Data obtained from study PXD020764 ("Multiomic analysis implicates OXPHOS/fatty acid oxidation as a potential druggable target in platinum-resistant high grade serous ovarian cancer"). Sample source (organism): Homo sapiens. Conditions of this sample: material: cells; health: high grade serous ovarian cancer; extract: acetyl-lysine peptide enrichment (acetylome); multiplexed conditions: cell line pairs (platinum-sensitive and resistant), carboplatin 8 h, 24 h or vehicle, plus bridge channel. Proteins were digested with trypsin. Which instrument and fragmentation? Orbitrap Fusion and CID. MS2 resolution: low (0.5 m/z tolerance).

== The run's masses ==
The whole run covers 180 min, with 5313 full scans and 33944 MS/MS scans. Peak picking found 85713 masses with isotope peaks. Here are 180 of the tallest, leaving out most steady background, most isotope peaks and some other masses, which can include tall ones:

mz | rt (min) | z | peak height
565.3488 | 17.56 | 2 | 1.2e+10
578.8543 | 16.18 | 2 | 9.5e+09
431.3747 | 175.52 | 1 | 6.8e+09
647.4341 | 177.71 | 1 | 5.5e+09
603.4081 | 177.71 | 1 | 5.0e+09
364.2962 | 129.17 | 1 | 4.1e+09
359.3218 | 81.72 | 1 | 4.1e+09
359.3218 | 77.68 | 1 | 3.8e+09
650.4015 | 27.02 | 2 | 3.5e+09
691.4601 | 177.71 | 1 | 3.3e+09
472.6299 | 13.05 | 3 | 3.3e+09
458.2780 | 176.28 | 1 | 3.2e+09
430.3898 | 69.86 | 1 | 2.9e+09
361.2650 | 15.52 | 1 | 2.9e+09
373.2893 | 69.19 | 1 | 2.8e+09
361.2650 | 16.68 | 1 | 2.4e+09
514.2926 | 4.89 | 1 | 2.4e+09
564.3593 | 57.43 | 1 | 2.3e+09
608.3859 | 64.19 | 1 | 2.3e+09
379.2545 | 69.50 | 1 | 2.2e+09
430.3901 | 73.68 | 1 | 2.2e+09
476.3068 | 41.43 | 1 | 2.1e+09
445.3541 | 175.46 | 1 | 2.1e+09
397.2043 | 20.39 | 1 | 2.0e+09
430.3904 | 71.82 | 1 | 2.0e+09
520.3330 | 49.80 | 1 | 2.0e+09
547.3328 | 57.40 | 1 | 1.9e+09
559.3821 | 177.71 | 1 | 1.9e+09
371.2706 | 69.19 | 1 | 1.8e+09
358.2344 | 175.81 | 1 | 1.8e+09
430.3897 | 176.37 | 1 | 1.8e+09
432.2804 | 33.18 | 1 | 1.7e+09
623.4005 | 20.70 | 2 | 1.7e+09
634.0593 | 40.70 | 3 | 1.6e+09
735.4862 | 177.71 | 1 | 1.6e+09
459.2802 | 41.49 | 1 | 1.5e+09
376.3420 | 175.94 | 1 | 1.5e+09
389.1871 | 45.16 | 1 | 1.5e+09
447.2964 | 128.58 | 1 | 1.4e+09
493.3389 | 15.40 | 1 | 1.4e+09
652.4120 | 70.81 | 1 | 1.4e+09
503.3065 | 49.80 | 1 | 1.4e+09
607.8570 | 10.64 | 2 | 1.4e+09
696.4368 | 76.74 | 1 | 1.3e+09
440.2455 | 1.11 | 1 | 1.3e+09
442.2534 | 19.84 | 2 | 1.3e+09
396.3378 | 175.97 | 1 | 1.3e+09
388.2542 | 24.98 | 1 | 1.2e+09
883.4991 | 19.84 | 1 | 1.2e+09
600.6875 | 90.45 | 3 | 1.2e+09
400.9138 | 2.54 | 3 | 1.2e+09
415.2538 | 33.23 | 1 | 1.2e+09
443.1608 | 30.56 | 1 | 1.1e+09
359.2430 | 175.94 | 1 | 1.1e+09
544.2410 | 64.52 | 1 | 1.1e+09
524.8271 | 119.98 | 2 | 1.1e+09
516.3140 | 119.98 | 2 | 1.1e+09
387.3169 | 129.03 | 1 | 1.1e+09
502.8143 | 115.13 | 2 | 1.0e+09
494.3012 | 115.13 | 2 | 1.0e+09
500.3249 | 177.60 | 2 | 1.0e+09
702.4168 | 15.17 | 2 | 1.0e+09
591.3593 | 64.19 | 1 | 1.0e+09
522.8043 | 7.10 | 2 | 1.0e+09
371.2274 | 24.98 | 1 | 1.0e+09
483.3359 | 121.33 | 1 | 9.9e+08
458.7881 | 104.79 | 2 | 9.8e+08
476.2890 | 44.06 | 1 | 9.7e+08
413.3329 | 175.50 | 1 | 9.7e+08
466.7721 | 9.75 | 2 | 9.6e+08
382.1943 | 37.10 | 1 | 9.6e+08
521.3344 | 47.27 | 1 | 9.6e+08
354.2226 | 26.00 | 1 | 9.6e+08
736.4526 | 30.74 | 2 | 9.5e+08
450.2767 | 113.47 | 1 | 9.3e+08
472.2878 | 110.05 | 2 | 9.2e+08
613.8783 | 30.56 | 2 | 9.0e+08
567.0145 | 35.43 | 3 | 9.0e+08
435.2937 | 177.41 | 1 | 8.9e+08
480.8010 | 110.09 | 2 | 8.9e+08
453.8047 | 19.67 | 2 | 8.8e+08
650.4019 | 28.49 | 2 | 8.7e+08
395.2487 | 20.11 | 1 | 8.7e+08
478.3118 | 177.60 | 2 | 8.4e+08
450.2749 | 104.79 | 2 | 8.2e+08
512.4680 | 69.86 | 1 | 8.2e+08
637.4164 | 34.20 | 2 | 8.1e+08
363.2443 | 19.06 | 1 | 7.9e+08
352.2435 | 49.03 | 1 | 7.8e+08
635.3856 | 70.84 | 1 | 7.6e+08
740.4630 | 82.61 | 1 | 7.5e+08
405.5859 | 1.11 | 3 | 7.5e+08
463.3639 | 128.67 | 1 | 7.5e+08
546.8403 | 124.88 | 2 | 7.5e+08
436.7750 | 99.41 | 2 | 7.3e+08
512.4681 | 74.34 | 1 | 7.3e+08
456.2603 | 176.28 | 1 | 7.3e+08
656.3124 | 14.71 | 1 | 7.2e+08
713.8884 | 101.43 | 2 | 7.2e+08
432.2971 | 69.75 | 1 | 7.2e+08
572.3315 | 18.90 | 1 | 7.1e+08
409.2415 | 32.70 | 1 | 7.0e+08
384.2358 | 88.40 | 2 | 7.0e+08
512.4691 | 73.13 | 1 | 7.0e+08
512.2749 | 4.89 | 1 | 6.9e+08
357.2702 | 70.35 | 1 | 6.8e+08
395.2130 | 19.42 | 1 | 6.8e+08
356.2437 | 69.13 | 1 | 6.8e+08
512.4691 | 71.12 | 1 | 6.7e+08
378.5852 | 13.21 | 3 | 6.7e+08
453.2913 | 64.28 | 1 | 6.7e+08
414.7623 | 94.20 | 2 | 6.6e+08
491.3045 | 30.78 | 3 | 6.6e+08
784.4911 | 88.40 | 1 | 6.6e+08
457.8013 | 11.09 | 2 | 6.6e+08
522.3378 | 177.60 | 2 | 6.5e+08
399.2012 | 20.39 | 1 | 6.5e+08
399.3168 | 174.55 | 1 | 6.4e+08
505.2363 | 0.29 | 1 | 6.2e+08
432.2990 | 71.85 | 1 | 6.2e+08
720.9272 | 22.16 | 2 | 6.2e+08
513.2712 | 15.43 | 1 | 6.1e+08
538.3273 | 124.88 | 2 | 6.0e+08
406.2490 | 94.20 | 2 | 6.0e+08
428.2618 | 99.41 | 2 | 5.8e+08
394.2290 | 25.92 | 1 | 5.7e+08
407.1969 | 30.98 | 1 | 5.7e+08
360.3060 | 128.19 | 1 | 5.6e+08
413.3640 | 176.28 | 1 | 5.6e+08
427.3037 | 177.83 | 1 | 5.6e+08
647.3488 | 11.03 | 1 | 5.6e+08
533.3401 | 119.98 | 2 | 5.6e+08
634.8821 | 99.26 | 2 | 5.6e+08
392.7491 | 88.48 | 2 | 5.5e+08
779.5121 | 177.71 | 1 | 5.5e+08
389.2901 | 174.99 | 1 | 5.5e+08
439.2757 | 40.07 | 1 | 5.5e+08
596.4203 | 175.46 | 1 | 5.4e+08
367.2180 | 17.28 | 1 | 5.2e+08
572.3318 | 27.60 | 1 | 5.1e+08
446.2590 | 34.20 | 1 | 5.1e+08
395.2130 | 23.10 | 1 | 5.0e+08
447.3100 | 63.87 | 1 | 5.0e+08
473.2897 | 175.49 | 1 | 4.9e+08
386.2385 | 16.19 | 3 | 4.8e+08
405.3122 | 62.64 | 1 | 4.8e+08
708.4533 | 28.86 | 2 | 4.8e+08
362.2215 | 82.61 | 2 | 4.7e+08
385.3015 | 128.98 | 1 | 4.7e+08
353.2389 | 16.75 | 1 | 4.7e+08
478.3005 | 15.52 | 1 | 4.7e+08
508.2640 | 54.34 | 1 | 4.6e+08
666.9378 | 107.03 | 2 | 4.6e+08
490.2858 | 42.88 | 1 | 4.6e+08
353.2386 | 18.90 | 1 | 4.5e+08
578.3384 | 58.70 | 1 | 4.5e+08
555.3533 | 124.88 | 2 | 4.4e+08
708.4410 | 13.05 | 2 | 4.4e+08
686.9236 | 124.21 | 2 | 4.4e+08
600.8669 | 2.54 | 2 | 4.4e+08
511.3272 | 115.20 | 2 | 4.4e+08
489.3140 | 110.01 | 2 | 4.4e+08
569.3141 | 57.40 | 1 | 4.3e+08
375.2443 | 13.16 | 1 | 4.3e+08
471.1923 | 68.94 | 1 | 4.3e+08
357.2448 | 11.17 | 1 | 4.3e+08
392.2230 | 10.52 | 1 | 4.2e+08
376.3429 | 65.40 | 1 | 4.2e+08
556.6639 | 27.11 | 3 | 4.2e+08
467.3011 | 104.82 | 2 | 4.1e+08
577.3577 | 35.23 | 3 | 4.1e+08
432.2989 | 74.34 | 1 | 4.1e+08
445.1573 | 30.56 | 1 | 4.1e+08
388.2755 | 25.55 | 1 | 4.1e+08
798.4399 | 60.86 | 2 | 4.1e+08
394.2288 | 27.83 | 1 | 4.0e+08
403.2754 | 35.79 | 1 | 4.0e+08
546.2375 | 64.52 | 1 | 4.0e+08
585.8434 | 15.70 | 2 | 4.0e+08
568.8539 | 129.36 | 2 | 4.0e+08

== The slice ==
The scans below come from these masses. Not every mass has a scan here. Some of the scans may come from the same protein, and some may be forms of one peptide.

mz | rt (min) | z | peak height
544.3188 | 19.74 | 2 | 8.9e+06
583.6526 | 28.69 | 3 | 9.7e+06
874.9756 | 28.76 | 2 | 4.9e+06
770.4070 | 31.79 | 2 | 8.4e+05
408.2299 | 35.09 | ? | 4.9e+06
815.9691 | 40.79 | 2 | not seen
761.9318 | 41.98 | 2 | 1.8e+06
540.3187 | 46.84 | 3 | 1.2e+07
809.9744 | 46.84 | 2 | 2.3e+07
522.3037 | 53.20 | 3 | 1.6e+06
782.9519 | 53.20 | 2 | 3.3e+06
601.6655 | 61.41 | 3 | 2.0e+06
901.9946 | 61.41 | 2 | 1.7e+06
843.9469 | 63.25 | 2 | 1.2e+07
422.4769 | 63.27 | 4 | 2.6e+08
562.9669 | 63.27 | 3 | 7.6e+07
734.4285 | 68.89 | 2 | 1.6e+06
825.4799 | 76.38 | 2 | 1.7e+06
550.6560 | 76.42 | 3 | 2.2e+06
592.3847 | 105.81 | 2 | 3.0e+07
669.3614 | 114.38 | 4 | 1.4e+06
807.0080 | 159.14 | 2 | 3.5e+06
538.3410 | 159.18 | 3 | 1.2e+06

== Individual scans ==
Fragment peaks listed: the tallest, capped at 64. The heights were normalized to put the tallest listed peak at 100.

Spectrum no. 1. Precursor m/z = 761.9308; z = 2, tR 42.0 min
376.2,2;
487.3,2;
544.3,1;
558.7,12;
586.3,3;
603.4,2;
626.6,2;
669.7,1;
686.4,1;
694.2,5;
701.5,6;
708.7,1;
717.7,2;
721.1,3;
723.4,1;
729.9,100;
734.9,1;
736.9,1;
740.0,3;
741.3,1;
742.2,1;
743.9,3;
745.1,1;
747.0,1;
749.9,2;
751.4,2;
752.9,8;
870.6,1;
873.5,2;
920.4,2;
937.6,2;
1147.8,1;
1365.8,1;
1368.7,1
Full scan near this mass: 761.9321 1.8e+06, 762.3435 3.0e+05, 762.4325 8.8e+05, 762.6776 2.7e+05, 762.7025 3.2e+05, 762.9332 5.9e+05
Shortlist:
1) (tmt)-SK(ac)VGDM(ox)LEK(tmt) | 0.98
Protein: PCI domain-containing protein 2 (PCID2, Q5JVF3)
Fragment matches:
376.2 y1
586.3 b3
752.9 parent-H2O^2+

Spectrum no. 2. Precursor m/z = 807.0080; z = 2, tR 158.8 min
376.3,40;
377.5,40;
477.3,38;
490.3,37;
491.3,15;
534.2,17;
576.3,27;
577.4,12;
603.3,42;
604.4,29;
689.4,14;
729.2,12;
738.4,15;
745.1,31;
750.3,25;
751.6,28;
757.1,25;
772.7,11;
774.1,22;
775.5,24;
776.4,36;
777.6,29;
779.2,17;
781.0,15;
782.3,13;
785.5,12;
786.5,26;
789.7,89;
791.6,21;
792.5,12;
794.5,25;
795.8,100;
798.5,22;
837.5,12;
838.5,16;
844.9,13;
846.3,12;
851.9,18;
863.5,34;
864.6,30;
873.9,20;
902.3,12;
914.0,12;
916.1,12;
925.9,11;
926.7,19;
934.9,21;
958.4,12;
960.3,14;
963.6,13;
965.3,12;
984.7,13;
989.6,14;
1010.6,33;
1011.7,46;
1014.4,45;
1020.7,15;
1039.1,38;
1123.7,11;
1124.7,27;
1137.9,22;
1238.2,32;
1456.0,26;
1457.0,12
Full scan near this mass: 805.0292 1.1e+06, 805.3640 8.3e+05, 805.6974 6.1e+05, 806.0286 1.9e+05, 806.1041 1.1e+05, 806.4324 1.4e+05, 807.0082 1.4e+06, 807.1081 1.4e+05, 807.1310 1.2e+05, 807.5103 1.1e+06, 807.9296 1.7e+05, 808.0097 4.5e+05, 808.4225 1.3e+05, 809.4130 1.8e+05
Shortlist:
1) (tmt)-FLLFSSLVTK(tmt) | 0.99
Protein: BOS complex subunit NOMO1 (NOMO1, Q15155) (or a close relative)
Fragment matches:
376.3 y1
477.3 y2
490.3 b2
491.3 b2 isotope
576.3 y3
577.4 y3 isotope
603.3 b3
689.4 y4
750.3 b4
776.4 y5
837.5 b5
863.5 y6
1010.6 y7
1123.7 y8

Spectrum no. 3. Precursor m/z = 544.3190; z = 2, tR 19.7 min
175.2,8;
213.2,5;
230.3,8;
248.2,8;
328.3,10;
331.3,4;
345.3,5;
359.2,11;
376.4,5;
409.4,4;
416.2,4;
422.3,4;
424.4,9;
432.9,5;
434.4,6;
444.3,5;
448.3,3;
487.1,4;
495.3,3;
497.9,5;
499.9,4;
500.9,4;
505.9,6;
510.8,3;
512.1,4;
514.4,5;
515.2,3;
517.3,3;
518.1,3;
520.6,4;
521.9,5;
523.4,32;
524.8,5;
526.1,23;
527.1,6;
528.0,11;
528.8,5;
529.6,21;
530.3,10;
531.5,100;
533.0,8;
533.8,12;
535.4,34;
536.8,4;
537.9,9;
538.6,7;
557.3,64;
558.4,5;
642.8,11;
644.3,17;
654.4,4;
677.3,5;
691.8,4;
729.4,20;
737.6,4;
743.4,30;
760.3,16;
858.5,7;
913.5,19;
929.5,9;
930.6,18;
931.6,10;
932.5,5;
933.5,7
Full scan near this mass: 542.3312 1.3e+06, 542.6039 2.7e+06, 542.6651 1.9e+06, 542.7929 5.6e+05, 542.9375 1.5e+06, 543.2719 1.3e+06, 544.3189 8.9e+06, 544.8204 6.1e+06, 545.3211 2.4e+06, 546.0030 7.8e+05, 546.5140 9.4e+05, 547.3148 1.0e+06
Shortlist:
1) (tmt)-EGDIVK(ac)R | 0.99
Protein: ATP synthase F(1) complex subunit alpha, mitochondrial (ATP5F1A, P25705)
Fragment matches:
175.2 y1
331.3 a1
345.3 y2
359.2 b1
416.2 b2
444.3 y3
531.5 b3
535.4 parent-H2O^2+
557.3 y4
558.4 y4 isotope
644.3 b4
654.4 y5-H2O
729.4 y6
743.4 b5
913.5 b6

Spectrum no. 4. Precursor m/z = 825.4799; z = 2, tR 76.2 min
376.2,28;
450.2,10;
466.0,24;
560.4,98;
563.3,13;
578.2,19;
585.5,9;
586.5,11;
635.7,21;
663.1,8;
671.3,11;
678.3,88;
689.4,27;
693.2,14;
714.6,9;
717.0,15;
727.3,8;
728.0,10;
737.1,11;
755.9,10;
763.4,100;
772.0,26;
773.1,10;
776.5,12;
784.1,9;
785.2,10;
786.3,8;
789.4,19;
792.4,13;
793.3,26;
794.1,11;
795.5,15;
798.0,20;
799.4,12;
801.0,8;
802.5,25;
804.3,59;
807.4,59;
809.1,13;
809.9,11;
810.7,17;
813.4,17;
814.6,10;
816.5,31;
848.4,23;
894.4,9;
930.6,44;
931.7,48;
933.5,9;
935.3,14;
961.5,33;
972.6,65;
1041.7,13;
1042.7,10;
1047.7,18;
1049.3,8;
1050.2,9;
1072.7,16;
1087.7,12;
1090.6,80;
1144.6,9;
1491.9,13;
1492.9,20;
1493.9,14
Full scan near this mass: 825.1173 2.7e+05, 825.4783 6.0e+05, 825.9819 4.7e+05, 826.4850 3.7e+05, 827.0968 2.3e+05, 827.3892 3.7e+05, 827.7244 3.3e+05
Shortlist:
1) (tmt)-GYLDK(ac)LEPSK(tmt) | 0.99
Protein: ATP synthase F(1) complex subunit alpha, mitochondrial (ATP5F1A, P25705)
Fragment matches:
376.2 y1
450.2 b2
560.4 y3
563.3 b3
678.3 b4
689.4 y4
802.5 y5
816.5 parent-H2O^2+
848.4 b5
961.5 b6
972.6 y6
1072.7 b7-H2O
1087.7 y7
1090.6 b7

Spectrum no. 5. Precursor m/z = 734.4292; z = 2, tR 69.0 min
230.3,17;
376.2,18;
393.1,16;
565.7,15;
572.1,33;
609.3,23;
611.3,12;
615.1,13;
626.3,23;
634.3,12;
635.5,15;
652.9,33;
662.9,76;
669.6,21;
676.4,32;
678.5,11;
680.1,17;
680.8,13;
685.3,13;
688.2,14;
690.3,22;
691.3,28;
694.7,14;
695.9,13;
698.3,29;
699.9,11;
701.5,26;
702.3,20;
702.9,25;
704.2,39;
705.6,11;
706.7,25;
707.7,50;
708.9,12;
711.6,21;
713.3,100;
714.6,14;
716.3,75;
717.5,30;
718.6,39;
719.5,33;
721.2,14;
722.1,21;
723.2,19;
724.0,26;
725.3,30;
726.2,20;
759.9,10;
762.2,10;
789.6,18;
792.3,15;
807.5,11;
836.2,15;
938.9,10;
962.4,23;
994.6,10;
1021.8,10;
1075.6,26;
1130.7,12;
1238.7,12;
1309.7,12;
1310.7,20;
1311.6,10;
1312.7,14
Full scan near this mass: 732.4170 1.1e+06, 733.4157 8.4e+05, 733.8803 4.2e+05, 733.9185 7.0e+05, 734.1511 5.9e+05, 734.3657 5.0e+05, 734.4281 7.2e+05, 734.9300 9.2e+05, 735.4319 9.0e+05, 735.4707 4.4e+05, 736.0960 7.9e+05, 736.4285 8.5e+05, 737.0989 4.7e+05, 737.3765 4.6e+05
Shortlist:
1) (tmt)-YIK(ac)LQNVYR | 0.90
Protein: NEDD8-activating enzyme E1 regulatory subunit (NAE1, Q13564)
Fragment matches:
393.1 b1
676.4 b3
725.3 parent-H2O^2+
789.6 b4
792.3 y6
962.4 y7
1075.6 y8
1130.7 b7

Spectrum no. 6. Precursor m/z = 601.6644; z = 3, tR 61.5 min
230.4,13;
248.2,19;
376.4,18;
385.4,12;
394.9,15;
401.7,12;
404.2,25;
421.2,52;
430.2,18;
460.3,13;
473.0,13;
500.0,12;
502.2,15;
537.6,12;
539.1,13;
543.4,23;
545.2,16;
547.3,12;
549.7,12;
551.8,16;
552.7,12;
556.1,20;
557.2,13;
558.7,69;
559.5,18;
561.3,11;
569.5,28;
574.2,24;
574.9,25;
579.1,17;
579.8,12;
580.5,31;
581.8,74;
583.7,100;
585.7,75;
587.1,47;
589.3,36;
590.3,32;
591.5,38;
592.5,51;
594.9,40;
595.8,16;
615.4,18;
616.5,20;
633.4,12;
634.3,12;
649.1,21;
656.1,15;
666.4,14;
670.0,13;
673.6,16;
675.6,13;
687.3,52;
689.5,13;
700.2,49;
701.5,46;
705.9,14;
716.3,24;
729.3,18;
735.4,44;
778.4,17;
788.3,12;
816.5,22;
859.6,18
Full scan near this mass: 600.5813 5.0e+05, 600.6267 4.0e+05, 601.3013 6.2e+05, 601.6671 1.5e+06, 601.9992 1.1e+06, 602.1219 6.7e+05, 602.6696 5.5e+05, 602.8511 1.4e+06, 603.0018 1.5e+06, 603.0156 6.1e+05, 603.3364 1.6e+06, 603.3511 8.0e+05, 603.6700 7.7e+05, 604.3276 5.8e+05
Shortlist:
1) (tmt)-GTITVSAQELK(ac)DNR | 0.99
Protein: Copine-1 (CPNE1, Q99829)
Fragment matches:
404.2 y3
430.2 b7^2+
473.0 y7^2+ or y12^3+
551.8 y9^2+
558.7 b9^2+
574.2 y4
615.4 b10^2+
687.3 y5
701.5 b5
816.5 y6
859.6 b7

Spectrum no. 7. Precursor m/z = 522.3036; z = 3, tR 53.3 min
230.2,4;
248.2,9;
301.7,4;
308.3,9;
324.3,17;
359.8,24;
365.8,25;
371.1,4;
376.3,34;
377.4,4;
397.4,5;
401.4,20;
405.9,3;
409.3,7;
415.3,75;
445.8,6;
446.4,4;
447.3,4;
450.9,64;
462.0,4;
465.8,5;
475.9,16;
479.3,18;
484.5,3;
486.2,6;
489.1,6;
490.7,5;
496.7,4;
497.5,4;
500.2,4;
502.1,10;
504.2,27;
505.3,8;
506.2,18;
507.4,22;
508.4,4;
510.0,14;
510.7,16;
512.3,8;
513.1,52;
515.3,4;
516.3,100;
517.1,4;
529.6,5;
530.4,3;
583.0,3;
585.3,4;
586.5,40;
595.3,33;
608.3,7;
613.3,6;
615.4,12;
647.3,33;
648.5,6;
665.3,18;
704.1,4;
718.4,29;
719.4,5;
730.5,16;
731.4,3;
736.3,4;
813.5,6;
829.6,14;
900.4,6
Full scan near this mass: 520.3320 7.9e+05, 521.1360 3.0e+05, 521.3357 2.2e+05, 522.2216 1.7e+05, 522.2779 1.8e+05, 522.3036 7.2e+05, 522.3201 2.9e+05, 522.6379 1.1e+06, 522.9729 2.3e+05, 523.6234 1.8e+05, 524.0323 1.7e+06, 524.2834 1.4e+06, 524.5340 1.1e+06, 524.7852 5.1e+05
Shortlist:
1) (tmt)-AMK(ac)QVAGTMK(tmt) | 0.99
Protein: ATP synthase F(1) complex subunit alpha, mitochondrial (ATP5F1A, P25705)
Fragment matches:
301.7 b3^2+
359.8 y5-H2O^2+
365.8 b4^2+
376.3 y1
377.4 y1 isotope
415.3 b5^2+
450.9 b6^2+
479.3 b7^2+
507.4 y2
508.4 y2 isotope
516.3 parent-H2O^3+
586.5 b9-H2O^2+
595.3 b9^2+
608.3 y3
665.3 y4
730.5 b4
731.4 b4 isotope
829.6 b5

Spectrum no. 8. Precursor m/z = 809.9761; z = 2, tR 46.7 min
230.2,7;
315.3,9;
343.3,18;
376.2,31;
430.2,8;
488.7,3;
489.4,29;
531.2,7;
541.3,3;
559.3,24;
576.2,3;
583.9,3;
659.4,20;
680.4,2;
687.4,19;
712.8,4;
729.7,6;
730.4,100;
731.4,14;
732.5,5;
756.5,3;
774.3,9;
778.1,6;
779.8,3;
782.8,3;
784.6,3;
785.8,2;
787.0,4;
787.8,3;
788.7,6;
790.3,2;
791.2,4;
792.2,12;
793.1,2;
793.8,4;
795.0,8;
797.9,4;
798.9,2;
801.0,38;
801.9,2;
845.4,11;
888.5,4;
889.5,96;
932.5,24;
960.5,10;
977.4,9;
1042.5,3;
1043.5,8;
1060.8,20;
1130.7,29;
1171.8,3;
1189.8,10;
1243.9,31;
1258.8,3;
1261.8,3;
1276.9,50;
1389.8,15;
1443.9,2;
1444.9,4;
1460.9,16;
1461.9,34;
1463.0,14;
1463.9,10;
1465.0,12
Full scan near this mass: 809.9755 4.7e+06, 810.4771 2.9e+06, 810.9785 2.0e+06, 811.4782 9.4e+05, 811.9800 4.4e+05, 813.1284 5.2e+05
Shortlist:
1) (tmt)-ISEQSDAK(ac)LK(tmt) | 0.99
Protein: ATP synthase F(1) complex subunit alpha, mitochondrial (ATP5F1A, P25705)
Fragment matches:
315.3 a1
343.3 b1
376.2 y1
430.2 b2
489.4 y2
541.3 b3-H2O
559.3 b3
659.4 y3
687.4 b4
730.4 y4
731.4 y4 isotope
756.5 b5-H2O
774.3 b5
801.0 parent-H2O^2+
845.4 y5
889.5 b6
932.5 y6
960.5 b7
1042.5 y7-H2O
1043.5 y7-NH3
1060.8 y7
1130.7 b8
1171.8 y8-H2O
1189.8 y8
1258.8 y9-H2O
1276.9 y9

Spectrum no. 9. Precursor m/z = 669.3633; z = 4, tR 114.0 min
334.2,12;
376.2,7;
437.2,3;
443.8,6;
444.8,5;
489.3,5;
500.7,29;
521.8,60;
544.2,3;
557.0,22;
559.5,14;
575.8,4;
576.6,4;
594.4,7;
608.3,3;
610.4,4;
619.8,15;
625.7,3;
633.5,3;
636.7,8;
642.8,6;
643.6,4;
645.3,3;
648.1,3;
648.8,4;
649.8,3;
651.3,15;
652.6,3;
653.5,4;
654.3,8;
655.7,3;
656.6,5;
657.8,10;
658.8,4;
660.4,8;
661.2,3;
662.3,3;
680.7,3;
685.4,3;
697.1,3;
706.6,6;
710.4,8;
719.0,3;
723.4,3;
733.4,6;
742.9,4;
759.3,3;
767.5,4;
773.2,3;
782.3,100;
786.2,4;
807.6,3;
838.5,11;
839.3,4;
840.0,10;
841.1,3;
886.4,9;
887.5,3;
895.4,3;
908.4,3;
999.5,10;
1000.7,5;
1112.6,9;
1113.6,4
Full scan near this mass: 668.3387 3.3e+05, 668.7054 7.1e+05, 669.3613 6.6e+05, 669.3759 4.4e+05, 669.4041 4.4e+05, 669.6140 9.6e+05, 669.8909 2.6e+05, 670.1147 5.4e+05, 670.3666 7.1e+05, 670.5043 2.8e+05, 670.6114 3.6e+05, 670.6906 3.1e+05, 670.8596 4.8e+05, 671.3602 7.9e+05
Shortlist:
1) (tmt)-SQYDYILPQVSFTAVGYHK(tmt) | 0.99
Protein: BOS complex subunit NOMO1 (NOMO1, Q15155) (or a close relative)
Fragment matches:
376.2 y1
521.8 y12^3+
557.0 b7^2+
559.5 y13^3+
608.3 b3
619.8 y9^2+
651.3 y15^3+
710.4 b10-H2O^2+ or b10-NH3^2+
723.4 b4
782.3 y12^2+
838.5 y13^2+
886.4 b5
887.5 b5 isotope
999.5 b6
1000.7 b6 isotope
1112.6 b7
1113.6 b7 isotope

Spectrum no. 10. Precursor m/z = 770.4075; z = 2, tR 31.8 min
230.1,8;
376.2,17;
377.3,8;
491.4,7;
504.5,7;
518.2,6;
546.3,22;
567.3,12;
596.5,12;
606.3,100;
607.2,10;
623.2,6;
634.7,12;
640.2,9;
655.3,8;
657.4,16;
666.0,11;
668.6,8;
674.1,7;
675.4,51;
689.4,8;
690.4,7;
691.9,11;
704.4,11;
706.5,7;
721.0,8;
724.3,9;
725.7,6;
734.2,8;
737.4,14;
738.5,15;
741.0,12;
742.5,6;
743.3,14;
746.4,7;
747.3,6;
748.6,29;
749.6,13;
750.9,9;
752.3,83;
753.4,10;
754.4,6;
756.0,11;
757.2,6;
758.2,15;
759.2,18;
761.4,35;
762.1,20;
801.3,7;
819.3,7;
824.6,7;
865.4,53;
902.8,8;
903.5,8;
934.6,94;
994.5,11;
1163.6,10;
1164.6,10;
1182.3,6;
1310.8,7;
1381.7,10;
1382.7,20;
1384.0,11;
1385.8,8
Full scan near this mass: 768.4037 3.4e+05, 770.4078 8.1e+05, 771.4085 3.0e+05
Shortlist:
1) (tmt)-FNDGSDEK(ac)K(tmt) | 0.99
Protein: ATP synthase F(1) complex subunit alpha, mitochondrial (ATP5F1A, P25705)
Fragment matches:
376.2 y1
491.4 b2
546.3 y2
606.3 b3
607.2 b3 isotope
657.4 y3-H2O
675.4 y3
761.4 parent-H2O^2+
865.4 b6
934.6 y6
994.5 b7
1163.6 y8
1164.6 b8

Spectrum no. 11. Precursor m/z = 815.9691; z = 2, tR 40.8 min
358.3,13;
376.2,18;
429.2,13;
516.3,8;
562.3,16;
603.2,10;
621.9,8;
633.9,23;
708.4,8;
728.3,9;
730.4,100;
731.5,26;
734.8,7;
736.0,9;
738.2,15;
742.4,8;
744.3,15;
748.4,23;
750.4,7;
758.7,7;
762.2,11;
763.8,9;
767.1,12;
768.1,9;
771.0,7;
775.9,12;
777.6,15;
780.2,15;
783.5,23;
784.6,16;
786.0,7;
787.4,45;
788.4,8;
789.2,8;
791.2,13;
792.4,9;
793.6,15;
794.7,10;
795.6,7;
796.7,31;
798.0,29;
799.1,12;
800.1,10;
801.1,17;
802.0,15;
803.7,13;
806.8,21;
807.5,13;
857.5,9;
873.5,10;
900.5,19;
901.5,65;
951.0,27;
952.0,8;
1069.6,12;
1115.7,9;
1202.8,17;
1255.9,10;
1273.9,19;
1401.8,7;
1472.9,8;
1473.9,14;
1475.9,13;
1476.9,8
Shortlist:
1) (tmt)-QASSQK(ac)PAWK(tmt) | 0.99
Protein: Integrin-linked kinase-associated serine/threonine phosphatase 2C (ILKAP, Q9H0C8)
Fragment matches:
358.3 b1
376.2 y1
429.2 b2
516.3 b3
562.3 y2
603.2 b4
730.4 y4
806.8 parent-H2O^2+
900.5 y5
901.5 b6
1069.6 b8
1115.7 y7
1202.8 y8
1273.9 y9

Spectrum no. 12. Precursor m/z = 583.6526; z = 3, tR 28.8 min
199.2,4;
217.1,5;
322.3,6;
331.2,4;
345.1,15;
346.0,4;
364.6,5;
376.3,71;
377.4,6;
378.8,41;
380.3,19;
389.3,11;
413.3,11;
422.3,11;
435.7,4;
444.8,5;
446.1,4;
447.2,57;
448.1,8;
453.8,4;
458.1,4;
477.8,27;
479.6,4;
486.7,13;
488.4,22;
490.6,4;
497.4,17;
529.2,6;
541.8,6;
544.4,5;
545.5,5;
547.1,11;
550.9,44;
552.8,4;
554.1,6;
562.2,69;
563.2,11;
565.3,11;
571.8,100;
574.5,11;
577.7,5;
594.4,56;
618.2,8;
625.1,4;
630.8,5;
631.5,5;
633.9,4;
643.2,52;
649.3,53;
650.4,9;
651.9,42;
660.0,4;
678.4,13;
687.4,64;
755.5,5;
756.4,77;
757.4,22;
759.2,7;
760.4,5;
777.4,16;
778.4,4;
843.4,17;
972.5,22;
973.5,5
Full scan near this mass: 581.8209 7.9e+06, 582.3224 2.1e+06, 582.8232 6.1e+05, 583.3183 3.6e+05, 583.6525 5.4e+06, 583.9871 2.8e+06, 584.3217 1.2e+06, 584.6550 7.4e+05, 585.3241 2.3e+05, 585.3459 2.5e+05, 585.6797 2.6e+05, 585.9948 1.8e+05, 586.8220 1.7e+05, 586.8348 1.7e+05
Shortlist:
1) (tmt)-ADGK(ac)ISEQSDAK(tmt) | 0.99
Protein: ATP synthase F(1) complex subunit alpha, mitochondrial (ATP5F1A, P25705)
Fragment matches:
322.3 b4^2+
376.3 y1
377.4 y1 isotope
378.8 b5^2+
389.3 y5^2+
413.3 b6-H2O^2+
422.3 b6^2+
447.2 y2
448.1 y2 isotope
453.8 y6^2+
477.8 b7-H2O^2+ or y11-H2O^3+
486.7 b7^2+
488.4 y7-H2O^2+
497.4 y7^2+
550.9 b8^2+
562.2 y3
563.2 y3 isotope
594.4 b9^2+
643.2 b4
649.3 y4
650.4 y4 isotope
651.9 b10^2+
678.4 b11-H2O^2+
687.4 b11^2+
756.4 b5
757.4 b5 isotope
777.4 y5
778.4 y5 isotope
843.4 b6
972.5 b7
973.5 b7 isotope

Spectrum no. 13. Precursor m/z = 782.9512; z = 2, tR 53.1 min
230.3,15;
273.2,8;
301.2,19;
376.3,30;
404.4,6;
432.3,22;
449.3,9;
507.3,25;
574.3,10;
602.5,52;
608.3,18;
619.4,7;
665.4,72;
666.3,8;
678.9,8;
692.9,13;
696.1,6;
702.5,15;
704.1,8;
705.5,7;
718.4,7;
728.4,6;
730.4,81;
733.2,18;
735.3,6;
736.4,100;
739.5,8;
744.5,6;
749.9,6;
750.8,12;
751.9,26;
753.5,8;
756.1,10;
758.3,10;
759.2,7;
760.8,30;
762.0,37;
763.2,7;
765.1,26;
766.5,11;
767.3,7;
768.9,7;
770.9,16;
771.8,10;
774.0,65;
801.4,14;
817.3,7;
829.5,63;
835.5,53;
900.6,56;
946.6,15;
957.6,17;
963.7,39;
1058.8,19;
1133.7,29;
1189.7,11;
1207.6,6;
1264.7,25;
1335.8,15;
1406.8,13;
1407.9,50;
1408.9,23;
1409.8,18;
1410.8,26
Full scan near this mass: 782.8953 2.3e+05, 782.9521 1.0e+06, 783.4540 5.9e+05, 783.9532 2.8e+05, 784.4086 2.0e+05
Same neutral mass as scan 7, in a different charge state and at about the same time. The peaks in common include scan 7's b4, b5, y1, y2, y3 and y4.
Shortlist:
1) (tmt)-AMK(ac)QVAGTMK(tmt) | 0.99
Protein: ATP synthase F(1) complex subunit alpha, mitochondrial (ATP5F1A, P25705)
Fragment matches:
273.2 a1
301.2 b1
376.3 y1
404.4 a2
432.3 b2
507.3 y2
574.3 a3
602.5 b3
608.3 y3
665.4 y4
666.3 y4 isotope
702.5 a4
718.4 y5-H2O
730.4 b4
736.4 y5
774.0 parent-H2O^2+
829.5 b5
835.5 y6
900.6 b6
946.6 y7-NH3
957.6 b7
963.7 y7
1133.7 y8
1189.7 b9
1264.7 y9

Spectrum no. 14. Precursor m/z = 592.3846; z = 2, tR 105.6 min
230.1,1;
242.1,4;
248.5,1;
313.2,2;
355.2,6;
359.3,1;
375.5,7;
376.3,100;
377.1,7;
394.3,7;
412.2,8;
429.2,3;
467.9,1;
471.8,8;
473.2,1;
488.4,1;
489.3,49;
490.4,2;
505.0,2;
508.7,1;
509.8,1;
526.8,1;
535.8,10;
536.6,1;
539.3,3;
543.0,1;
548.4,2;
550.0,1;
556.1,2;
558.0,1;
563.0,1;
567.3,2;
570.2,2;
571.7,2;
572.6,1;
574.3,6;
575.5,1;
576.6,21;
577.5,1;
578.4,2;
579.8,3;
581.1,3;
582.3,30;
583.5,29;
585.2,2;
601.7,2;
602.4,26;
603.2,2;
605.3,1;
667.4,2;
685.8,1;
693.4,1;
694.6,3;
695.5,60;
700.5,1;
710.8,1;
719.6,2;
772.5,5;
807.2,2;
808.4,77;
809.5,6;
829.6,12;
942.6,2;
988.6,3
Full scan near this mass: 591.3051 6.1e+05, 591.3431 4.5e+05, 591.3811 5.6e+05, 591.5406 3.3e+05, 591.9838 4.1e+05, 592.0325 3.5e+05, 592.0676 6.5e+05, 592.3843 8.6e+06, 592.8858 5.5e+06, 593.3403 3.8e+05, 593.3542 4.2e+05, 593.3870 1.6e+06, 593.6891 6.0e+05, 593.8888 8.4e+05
Shortlist:
1) (ac)-AQLGK(ac)LLK(tmt) | 0.99
Protein: NEDD8-activating enzyme E1 regulatory subunit (NAE1, Q13564)
Fragment matches:
242.1 b2
355.2 b3
376.3 y1
377.1 y1 isotope
412.2 b4
471.8 y6^2+
489.3 y2
490.4 y2 isotope
535.8 y7^2+
582.3 b5
602.4 y3
603.2 y3 isotope
695.5 b6
772.5 y4
808.4 b7
809.5 b7 isotope
829.6 y5

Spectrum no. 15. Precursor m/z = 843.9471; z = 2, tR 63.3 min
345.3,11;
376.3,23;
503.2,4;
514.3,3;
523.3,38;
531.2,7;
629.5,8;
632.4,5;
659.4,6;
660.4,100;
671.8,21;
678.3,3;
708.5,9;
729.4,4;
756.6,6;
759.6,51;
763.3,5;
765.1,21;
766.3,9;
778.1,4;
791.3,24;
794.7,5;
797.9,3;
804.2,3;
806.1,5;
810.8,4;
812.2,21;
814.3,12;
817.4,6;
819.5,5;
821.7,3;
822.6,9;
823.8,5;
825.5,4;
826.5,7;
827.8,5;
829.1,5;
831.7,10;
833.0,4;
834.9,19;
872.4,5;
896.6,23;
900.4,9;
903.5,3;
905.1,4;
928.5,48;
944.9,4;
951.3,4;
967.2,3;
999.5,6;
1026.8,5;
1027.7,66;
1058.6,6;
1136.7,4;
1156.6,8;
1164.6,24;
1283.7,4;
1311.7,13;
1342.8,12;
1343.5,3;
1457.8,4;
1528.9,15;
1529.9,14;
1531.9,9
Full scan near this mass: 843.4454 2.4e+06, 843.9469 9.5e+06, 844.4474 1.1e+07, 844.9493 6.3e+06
Shortlist:
1) (tmt)-DWEMHVHFK(tmt) | 0.99
Protein: Vesicular integral-membrane protein VIP36 (LMAN2, Q12907)
Fragment matches:
345.3 b1
376.3 y1
523.3 y2
632.4 a3
660.4 y3 or b3
671.8 y8^2+
759.6 y4
791.3 b4
834.9 parent-H2O^2+
896.6 y5
928.5 b5
999.5 a6
1027.7 y6
1136.7 a7
1156.6 y7
1164.6 b7
1283.7 a8
1311.7 b8
1342.8 y8

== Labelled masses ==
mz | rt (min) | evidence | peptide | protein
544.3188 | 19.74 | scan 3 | (tmt)-EGDIVK(ac)R | ATP5F1A
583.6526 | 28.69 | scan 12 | (tmt)-ADGK(ac)ISEQSDAK(tmt) | ATP5F1A
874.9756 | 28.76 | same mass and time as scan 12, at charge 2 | (tmt)-ADGK(ac)ISEQSDAK(tmt) | ATP5F1A
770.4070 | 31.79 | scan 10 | (tmt)-FNDGSDEK(ac)K(tmt) | ATP5F1A
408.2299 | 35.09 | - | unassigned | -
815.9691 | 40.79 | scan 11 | (tmt)-QASSQK(ac)PAWK(tmt) | ILKAP
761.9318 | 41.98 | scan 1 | (tmt)-SK(ac)VGDM(ox)LEK(tmt) | PCID2
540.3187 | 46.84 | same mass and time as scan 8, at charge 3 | (tmt)-ISEQSDAK(ac)LK(tmt) | ATP5F1A
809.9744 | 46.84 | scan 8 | (tmt)-ISEQSDAK(ac)LK(tmt) | ATP5F1A
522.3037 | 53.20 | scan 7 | (tmt)-AMK(ac)QVAGTMK(tmt) | ATP5F1A
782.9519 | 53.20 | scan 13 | (tmt)-AMK(ac)QVAGTMK(tmt) | ATP5F1A
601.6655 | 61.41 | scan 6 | (tmt)-GTITVSAQELK(ac)DNR | CPNE1
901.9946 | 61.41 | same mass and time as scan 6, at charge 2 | (tmt)-GTITVSAQELK(ac)DNR | CPNE1
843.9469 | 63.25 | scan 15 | (tmt)-DWEMHVHFK(tmt) | LMAN2
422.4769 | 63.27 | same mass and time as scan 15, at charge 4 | (tmt)-DWEMHVHFK(tmt) | LMAN2
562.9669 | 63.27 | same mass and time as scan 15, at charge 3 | (tmt)-DWEMHVHFK(tmt) | LMAN2
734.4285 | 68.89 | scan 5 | (tmt)-YIK(ac)LQNVYR | NAE1
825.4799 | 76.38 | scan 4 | (tmt)-GYLDK(ac)LEPSK(tmt) | ATP5F1A
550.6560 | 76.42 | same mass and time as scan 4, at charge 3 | (tmt)-GYLDK(ac)LEPSK(tmt) | ATP5F1A
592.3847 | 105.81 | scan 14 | (ac)-AQLGK(ac)LLK(tmt) | NAE1
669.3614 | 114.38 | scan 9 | (tmt)-SQYDYILPQVSFTAVGYHK(tmt) | NOMO1 (or a close relative)
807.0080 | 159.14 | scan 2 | (tmt)-FLLFSSLVTK(tmt) | NOMO1 (or a close relative)
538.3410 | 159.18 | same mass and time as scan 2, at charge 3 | (tmt)-FLLFSSLVTK(tmt) | NOMO1 (or a close relative)

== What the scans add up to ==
- Scans 2 and 9: 2 peptides of BOS complex subunit NOMO1 (NOMO1, Q15155). These scans cover residues 235-244 and 1121-1139 of its 1222 residues. Each could also come from a close relative.
- Scans 3, 4, 7, 8, 10, 12 and 13: 6 peptides of ATP synthase F(1) complex subunit alpha, mitochondrial (ATP5F1A, P25705). These scans cover residues 127-133, 232-240, 425-434, 494-503 and 528-541 of its 553 residues.
- Scans 5 and 14: 2 peptides of NEDD8-activating enzyme E1 regulatory subunit (NAE1, Q13564). These scans cover residues 2-9 and 339-347 of its 534 residues.